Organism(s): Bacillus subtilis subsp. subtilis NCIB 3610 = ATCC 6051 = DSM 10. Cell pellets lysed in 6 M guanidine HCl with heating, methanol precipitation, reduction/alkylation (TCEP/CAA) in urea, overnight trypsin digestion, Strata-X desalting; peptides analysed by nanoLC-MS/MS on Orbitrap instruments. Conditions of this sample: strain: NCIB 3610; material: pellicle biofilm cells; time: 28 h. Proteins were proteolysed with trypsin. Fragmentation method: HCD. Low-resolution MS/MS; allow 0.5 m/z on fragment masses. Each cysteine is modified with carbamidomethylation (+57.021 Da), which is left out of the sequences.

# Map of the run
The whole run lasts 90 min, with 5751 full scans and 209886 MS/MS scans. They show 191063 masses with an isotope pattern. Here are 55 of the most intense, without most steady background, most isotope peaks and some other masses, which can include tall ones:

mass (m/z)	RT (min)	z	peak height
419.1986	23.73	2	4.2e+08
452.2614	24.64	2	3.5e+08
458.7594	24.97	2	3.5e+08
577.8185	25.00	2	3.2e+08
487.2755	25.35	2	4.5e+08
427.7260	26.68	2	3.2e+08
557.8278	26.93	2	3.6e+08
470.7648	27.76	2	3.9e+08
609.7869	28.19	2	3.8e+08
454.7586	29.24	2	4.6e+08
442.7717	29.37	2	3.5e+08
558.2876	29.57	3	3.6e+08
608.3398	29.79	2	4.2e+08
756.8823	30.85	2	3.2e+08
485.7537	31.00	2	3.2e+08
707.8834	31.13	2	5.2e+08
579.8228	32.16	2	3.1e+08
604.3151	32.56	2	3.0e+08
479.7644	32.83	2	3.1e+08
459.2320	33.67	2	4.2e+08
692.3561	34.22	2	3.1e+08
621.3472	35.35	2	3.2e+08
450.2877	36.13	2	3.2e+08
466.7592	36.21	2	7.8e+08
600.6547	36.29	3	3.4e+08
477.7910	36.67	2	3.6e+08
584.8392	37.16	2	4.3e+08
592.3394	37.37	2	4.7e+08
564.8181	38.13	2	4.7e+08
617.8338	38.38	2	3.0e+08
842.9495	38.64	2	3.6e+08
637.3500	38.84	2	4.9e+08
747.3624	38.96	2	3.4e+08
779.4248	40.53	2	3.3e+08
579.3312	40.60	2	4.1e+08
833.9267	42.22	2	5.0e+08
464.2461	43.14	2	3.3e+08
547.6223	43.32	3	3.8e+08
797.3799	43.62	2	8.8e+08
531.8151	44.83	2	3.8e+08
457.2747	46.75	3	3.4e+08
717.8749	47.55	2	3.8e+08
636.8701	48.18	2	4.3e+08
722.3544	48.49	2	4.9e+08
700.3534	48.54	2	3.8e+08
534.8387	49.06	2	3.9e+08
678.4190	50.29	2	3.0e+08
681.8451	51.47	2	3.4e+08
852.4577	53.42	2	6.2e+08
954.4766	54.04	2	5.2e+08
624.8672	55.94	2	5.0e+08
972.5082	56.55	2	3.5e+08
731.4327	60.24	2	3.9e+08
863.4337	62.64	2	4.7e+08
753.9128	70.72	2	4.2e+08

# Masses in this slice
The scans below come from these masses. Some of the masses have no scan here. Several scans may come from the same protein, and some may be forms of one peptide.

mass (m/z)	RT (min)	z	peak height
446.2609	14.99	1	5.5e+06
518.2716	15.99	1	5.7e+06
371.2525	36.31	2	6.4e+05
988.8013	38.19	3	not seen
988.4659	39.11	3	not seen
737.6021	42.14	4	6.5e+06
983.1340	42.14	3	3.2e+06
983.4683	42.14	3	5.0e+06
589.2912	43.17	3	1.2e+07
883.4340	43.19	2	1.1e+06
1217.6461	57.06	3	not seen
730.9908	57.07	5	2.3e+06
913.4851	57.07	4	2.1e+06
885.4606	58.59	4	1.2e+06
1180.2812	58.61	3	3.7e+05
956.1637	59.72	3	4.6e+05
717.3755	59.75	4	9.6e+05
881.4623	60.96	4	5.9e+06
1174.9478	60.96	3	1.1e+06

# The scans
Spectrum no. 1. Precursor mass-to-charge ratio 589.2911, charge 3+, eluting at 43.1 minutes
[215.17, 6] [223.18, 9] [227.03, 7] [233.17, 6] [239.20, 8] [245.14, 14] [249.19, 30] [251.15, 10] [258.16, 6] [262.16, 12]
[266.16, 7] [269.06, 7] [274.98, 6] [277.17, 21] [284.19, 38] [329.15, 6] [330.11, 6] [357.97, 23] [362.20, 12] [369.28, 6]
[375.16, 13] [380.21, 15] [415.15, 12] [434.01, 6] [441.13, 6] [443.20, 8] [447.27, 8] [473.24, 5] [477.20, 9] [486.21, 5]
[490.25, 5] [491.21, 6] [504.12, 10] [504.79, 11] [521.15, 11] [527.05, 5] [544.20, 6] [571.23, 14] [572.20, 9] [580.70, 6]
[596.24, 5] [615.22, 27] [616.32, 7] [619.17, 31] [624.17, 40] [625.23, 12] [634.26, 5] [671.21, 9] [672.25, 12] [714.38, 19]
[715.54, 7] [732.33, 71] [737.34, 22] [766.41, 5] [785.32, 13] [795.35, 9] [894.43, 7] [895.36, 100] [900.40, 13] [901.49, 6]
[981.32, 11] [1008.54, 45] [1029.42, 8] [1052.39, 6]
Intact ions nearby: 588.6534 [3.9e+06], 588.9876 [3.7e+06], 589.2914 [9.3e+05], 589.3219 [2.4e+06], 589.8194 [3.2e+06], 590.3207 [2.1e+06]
Top hit: HIEPFIEDAVAEMHK (very high)
Peaks accounted for:
284.19  y2+ +HK
415.15  y3+ +M
544.20  y4+ +E
615.22  y5+ +A
714.38  y6+ +V
785.32  y7+ +A
900.40  y8+ +D
1029.42  y9+ +E
251.15  b2+ +HI
380.21  b3+ +E
477.20  b4+ +P
239.20  b4++
624.17  b5+ +F
737.34  b6+ +I
369.28  b6++
981.32  b8+ +ED
491.21  b8++
1052.39  b9+ +A
266.16  y2-H2O+
233.17  b2-H2O+
362.20  b3-H2O+
223.18  a2+
596.24  a5+
616.32  y5+ isotope
625.23  b5+ isotope
715.54  y6+ isotope
901.49  y8+ isotope

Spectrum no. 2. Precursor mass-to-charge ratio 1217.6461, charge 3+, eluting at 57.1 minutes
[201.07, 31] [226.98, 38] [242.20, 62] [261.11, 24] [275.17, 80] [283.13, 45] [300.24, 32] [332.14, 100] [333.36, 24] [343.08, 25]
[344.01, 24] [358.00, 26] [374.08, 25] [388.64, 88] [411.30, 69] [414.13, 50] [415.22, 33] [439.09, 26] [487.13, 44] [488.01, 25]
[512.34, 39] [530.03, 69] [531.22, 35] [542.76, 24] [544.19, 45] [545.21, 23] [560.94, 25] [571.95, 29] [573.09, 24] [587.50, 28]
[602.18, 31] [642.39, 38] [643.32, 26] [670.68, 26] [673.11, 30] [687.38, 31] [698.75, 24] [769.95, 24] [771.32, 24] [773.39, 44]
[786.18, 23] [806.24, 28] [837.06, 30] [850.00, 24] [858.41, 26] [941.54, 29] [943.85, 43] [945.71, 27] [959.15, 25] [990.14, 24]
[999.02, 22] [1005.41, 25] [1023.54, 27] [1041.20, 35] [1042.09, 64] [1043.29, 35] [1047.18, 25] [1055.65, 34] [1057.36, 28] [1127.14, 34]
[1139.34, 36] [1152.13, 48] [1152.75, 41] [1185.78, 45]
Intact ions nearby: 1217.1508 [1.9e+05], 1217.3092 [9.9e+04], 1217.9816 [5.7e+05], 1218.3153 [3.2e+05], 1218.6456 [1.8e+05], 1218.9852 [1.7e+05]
Top hit: VVTDDIGASYYRPEMPNAKPEFIDALATVVLKK (high)
Peaks accounted for:
275.17  y2+ +KK
487.13  y4+ +VL
687.38  y6+ +TV
1057.36  y10+
1041.20  y28+++
300.24  b3+ +VVT
530.03  b5+ +DD
771.32  b8+ +IGA
858.41  b9+ +S
670.68  b12++ +YYR
1055.65  b29+++

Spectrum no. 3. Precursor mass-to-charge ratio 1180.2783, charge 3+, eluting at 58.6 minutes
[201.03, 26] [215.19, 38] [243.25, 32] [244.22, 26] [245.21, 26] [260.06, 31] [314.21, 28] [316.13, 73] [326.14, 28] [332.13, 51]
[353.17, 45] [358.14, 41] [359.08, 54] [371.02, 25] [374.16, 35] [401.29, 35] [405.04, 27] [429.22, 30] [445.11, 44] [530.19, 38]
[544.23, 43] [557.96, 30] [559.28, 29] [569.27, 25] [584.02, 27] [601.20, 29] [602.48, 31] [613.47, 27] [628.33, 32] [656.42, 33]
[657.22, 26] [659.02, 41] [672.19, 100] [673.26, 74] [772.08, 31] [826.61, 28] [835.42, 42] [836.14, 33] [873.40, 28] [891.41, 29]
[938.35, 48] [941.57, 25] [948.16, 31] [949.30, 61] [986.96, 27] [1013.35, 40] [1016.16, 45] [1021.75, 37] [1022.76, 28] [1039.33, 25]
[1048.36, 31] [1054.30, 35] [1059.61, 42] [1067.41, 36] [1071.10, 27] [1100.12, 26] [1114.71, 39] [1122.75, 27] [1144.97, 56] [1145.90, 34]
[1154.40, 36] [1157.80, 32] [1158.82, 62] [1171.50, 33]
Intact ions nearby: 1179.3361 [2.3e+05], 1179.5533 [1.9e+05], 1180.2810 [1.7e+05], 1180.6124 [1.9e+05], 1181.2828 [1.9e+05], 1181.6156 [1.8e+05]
Top hit: VVTDDIGASYYRPEM(ox)PNAKPEFIDALATVVLK (high)
Peaks accounted for:
260.06  y2+ +LK
359.08  y3+ +V
559.28  y5+ +TV
986.96  y18++
1100.12  y20++ +PE
530.19  b5+
613.47  y6-NH3+

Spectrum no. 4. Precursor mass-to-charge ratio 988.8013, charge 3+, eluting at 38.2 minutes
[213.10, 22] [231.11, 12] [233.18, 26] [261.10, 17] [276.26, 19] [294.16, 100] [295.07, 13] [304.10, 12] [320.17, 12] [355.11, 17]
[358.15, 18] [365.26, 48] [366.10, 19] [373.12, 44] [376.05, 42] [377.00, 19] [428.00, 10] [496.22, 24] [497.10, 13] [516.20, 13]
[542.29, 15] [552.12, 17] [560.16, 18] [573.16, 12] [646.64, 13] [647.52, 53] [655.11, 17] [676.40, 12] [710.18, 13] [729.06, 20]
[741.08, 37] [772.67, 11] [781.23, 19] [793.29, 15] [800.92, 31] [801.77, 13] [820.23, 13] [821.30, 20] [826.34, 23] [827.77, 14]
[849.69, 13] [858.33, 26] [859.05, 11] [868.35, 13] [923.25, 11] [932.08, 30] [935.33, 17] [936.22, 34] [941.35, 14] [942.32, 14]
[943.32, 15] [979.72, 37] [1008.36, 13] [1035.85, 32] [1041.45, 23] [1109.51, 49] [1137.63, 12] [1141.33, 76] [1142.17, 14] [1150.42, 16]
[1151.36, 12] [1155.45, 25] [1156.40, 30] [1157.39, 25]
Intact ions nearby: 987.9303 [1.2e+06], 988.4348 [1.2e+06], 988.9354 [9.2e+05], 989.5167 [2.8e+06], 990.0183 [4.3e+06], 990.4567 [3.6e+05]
Top hit: ETYASMPEDERENAM(ox)LIVSAHSLPEK as its M+1 isotope (moderate) / ETYASM(ox)PEDERENAMLIVSAHSLPEK as its M+1 isotope (very low)
The site of the modification is ambiguous.
Peaks accounted for (first sequence):
276.26  y2+ +EK
373.12  y3+ +P
573.16  y5+ +SL
781.23  y7+ +AH
868.35  y8+ +S
647.52  y17+++
1141.33  y20++ +PED
231.11  b2+ +ET
552.12  b5+ +YAS
213.10  b2-H2O+

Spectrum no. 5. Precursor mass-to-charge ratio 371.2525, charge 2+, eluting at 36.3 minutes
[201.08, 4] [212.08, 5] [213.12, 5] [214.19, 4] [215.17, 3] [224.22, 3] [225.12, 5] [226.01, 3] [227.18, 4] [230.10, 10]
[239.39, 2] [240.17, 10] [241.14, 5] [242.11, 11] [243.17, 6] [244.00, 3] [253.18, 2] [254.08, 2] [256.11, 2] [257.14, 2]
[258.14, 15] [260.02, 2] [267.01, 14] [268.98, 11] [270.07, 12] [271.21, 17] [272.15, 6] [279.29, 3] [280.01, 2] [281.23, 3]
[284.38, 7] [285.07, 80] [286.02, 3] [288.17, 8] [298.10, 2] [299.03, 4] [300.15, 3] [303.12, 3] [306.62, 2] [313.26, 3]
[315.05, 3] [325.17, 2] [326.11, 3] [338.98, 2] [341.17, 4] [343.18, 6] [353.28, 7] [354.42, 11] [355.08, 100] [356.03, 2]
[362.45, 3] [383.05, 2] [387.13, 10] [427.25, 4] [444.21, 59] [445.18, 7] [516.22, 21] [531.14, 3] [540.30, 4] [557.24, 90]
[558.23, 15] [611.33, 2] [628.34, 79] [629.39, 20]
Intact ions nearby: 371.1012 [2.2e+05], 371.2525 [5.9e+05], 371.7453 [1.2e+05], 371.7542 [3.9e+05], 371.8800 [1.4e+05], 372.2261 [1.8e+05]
Top hit: IALGVIR (very high)
Peaks accounted for:
288.17  y2+ +IR
387.13  y3+ +V
444.21  y4+ +G
557.24  y5+ +L
628.34  y6+ +A
355.08  b4+
540.30  y5-NH3+
611.33  y6-NH3+
270.07  y2-H2O+ or a3+
356.03  b4+ isotope
445.18  y4+ isotope
558.23  y5+ isotope
629.39  y6+ isotope

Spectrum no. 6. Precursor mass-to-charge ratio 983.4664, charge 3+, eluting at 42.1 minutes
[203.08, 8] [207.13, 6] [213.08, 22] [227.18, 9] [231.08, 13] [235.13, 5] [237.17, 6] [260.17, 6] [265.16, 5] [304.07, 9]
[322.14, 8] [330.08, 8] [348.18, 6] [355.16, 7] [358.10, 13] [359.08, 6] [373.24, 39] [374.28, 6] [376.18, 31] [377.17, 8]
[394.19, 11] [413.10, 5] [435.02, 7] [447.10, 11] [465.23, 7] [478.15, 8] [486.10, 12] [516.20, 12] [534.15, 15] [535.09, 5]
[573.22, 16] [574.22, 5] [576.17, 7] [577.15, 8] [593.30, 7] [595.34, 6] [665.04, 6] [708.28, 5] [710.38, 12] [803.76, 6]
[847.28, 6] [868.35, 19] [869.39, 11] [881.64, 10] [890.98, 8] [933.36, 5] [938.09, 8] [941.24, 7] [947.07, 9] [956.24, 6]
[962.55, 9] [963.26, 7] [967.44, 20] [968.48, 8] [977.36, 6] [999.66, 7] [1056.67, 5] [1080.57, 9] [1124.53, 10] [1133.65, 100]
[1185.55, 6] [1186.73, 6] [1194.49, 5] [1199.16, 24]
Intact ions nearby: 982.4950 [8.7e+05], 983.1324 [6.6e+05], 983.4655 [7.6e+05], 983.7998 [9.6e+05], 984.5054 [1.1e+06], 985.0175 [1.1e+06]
Top hit: ETYASMPEDEREN(deam)AMLIVSAHSLPEK (low) / ETYASMPEDER(cit)ENAMLIVSAHSLPEK (very low) / ETYASMPEDERENAMLIVSAHSLPEK as its M+1 isotope (very low)
Peaks accounted for (first sequence):
373.24  y3+ +PEK
486.10  y4+ +L
573.22  y5+ +S
710.38  y6+ +H
868.35  y8+ +SA
967.44  y9+ +V
1080.57  y10+ +I
963.26  y17++
1133.65  y20++ +PED
1199.16  y21++ +M
231.08  b2+ +ET
394.19  b3+ +Y
465.23  b4+ +A
577.15  b10++
355.16  y3-H2O+
1124.53  y20-H2O++
213.08  b2-H2O+
376.18  b3-H2O+
447.10  b4-H2O+
534.15  b5-H2O+
203.08  a2+
374.28  y3+ isotope
377.17  b3-H2O+ isotope
535.09  b5-H2O+ isotope
574.22  y5+ isotope
869.39  y8+ isotope
968.48  y9+ isotope

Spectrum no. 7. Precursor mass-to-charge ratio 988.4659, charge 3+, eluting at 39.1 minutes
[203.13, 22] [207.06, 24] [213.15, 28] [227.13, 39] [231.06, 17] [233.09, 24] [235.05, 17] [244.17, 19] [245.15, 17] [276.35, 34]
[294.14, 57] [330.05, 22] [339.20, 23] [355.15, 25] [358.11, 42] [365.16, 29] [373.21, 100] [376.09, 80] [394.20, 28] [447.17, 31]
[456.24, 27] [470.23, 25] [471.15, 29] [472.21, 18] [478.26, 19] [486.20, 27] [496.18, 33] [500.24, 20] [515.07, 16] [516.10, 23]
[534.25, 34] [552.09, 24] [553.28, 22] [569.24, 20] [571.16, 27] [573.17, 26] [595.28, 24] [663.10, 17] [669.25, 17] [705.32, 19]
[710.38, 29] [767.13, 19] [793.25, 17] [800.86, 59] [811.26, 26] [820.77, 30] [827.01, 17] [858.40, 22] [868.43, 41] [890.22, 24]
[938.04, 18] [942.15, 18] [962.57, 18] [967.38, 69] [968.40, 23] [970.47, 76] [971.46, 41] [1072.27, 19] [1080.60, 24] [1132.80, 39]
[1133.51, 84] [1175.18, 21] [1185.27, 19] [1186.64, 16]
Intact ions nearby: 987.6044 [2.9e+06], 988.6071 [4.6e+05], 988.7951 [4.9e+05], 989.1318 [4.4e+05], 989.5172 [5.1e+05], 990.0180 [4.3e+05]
Top hit: ETYASM(ox)PEDERENAMLIVSAHSLPEK (moderate) / ETYASMPEDERENAM(ox)LIVSAHSLPEK (very low)
The site of the modification is ambiguous.
Peaks accounted for (first sequence):
276.35  y2+ +EK
373.21  y3+ +P
486.20  y4+ +L
710.38  y6+ +HS
868.43  y8+ +SA
967.38  y9+ +V
1080.60  y10+ +I
962.57  y17++
1133.51  y20++ +PED
231.06  b2+ +ET
394.20  b3+ +Y
552.09  b5+ +AS
355.15  y3-H2O+
213.15  b2-H2O+
447.17  b4-H2O+
534.25  b5-H2O+
203.13  a2+
663.10  y12++ or b11++
968.40  y9+ isotope

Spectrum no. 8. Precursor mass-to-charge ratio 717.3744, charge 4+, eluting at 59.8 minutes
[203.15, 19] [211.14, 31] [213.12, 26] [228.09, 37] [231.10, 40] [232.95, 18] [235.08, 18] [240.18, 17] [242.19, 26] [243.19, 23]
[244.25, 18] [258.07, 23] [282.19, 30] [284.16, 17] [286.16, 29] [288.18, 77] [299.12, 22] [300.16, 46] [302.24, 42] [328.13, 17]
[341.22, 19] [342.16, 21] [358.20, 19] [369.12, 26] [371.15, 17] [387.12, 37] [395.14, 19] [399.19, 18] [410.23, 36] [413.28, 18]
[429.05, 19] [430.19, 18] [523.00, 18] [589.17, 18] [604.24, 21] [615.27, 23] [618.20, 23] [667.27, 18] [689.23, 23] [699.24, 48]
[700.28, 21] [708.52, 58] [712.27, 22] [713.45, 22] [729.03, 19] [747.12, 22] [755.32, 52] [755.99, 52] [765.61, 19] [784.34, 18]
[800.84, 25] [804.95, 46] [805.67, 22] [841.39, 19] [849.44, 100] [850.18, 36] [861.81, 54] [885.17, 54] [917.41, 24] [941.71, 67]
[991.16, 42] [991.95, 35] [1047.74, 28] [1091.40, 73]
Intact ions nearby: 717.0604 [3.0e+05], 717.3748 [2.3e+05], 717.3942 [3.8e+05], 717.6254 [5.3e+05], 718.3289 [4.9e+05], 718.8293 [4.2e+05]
Top hit: DGITEAVSIVLAPHFSTFSVQSYNKR (very high)
Peaks accounted for:
667.27  y5+
615.27  y10++
800.84  y13++ +HFS
849.44  y14++ +P
885.17  y15++ +A
941.71  y16++ +L
991.16  y17++ +V
1047.74  y18++ +I
1091.40  y19++ +S
286.16  b3+ +DGI
387.12  b4+ +T
399.19  y3-H2O+
369.12  b4-H2O+
258.07  a3+

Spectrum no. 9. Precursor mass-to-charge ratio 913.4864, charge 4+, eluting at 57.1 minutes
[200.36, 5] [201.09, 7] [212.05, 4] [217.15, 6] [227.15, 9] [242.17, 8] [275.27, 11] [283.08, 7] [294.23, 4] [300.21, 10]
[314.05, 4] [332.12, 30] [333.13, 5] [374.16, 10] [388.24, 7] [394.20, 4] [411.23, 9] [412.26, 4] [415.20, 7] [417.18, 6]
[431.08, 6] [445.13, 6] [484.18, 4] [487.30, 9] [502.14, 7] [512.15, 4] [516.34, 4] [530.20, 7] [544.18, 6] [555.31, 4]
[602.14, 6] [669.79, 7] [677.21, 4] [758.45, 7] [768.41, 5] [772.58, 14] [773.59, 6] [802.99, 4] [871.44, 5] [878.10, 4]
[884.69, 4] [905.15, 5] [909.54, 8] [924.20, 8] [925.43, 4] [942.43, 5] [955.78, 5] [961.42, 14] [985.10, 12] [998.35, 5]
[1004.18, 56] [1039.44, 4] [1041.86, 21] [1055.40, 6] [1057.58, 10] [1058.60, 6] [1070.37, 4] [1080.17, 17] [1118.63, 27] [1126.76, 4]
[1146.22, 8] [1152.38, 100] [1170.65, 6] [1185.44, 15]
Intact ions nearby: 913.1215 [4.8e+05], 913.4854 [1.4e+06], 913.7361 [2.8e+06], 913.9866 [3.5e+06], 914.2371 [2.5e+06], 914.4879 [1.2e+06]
Same neutral mass as scan 2, at another charge and at about the same time. Shared peaks include that scan's b3+, b5+, y2+, y4+ and y10+.
Top hit: VVTDDIGASYYRPEMPNAKPEFIDALATVVLKK (high)
Peaks accounted for:
275.27  y2+ +KK
388.24  y3+ +L
487.30  y4+ +V
758.45  y7+ +ATV
1057.58  y10+ +DAL
1170.65  y11+ +I
772.58  y14++ +PEF
300.21  b3+ +VVT
415.20  b4+ +D
530.20  b5+ +D
512.15  b5-H2O+
1058.60  y10+ isotope

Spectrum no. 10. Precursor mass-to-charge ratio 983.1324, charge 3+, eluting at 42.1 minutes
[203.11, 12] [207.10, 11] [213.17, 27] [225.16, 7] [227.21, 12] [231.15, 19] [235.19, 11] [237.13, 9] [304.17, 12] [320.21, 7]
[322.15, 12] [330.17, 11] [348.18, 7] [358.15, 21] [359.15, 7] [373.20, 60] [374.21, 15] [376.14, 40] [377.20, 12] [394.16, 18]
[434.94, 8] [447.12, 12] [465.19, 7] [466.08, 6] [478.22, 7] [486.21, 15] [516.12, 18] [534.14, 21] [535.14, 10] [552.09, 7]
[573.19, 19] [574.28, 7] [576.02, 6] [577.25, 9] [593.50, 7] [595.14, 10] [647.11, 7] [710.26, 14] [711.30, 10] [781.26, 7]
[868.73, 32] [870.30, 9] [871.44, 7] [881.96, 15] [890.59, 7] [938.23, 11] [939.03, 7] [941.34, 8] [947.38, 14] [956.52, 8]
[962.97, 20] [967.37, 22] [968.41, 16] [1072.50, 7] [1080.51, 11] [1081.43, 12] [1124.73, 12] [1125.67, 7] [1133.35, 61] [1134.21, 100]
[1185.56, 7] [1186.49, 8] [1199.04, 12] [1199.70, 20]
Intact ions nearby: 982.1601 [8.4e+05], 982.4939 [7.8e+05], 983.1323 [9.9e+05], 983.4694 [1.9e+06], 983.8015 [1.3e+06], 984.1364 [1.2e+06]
Top hit: ETYASMPEDERENAMLIVSAHSLPEK (very high)
Peaks accounted for:
373.20  y3+ +PEK
486.21  y4+ +L
573.19  y5+ +S
710.26  y6+ +H
781.26  y7+ +A
434.94  y8++ +S
967.37  y9+ +V
1080.51  y10+ +I
962.97  y17++
1133.35  y20++ +PED
1199.04  y21++ +M
231.15  b2+ +ET
394.16  b3+ +Y
465.19  b4+ +A
552.09  b5+ +S
213.17  b2-H2O+
376.14  b3-H2O+
447.12  b4-H2O+
534.14  b5-H2O+
203.11  a2+
868.73  b15-H2O++ or y8+
374.21  y3+ isotope
377.20  b3-H2O+ isotope
535.14  b5-H2O+ isotope
574.28  y5+ isotope
968.41  y9+ isotope

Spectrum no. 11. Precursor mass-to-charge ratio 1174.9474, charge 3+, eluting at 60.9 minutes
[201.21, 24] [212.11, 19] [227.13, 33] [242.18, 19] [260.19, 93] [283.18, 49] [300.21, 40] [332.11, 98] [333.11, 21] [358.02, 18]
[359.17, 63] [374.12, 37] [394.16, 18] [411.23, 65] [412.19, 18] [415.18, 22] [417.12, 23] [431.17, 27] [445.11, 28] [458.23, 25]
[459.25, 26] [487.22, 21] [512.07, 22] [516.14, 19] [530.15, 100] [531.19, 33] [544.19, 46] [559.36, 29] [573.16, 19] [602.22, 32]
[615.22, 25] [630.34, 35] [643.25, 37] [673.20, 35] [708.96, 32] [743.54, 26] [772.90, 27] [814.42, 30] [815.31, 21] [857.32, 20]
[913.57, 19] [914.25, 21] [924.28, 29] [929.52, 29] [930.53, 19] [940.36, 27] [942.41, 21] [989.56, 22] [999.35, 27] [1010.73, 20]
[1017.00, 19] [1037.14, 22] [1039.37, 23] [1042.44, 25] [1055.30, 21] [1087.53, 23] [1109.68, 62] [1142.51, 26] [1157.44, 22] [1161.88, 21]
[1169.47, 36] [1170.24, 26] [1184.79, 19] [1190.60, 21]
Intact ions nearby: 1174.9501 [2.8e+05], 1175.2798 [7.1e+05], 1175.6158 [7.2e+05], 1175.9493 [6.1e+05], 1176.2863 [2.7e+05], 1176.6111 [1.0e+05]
Relative to scan 3, this peptide measures about 15.99 Da lighter. Recurring here: that scan's b5+, y2+, y3+ and y5+.
Top hit: VVTDDIGASYYRPEMPNAKPEFIDALATVVLK (very high)
Peaks accounted for:
260.19  y2+ +LK
359.17  y3+ +V
458.23  y4+ +V
559.36  y5+ +T
630.34  y6+ +A
743.54  y7+ +L
814.42  y8+ +A
929.52  y9+ +D
1042.44  y10+ +I
913.57  y17++
1037.14  y28+++
300.21  b3+ +VVT
415.18  b4+ +D
530.15  b5+ +D
643.25  b6+ +I
512.07  b5-H2O+
615.22  a6+
531.19  b5+ isotope
930.53  y9+ isotope

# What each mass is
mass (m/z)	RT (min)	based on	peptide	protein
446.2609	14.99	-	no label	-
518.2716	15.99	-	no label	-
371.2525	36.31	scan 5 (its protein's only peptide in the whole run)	IALGVIR	yvdE (rests on one peptide)
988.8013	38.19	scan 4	ETYASMPEDERENAM(ox)LIVSAHSLPEK as its M+1 isotope (site uncertain)	cpfC
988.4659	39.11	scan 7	ETYASM(ox)PEDERENAMLIVSAHSLPEK (site uncertain)	cpfC
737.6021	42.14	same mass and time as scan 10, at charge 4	ETYASMPEDERENAMLIVSAHSLPEK	cpfC
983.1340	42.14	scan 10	ETYASMPEDERENAMLIVSAHSLPEK	cpfC
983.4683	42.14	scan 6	ETYASMPEDEREN(deam)AMLIVSAHSLPEK (only a guess)	cpfC, if the peptide is right
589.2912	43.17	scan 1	HIEPFIEDAVAEMHK	cpfC
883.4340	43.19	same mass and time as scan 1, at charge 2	HIEPFIEDAVAEMHK	cpfC
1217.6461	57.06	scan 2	VVTDDIGASYYRPEMPNAKPEFIDALATVVLKK	cpfC
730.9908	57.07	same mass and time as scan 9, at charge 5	VVTDDIGASYYRPEMPNAKPEFIDALATVVLKK	cpfC
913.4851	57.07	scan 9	VVTDDIGASYYRPEMPNAKPEFIDALATVVLKK	cpfC
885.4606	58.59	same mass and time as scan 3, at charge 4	VVTDDIGASYYRPEM(ox)PNAKPEFIDALATVVLK	cpfC
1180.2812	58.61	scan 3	VVTDDIGASYYRPEM(ox)PNAKPEFIDALATVVLK	cpfC
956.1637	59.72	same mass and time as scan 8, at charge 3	DGITEAVSIVLAPHFSTFSVQSYNKR	cpfC
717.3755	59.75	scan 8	DGITEAVSIVLAPHFSTFSVQSYNKR	cpfC
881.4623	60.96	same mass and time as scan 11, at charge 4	VVTDDIGASYYRPEMPNAKPEFIDALATVVLK	cpfC
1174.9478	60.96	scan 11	VVTDDIGASYYRPEMPNAKPEFIDALATVVLK	cpfC

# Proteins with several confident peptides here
- Scans 1, 2, 3, 4, 7, 8, 9, 10 and 11: 5 peptides of Coproporphyrin III ferrochelatase (cpfC, P32396). These scans cover residues 88-128, 163-188 and 275-307 of its 310 residues. Scan 6 may belong here too.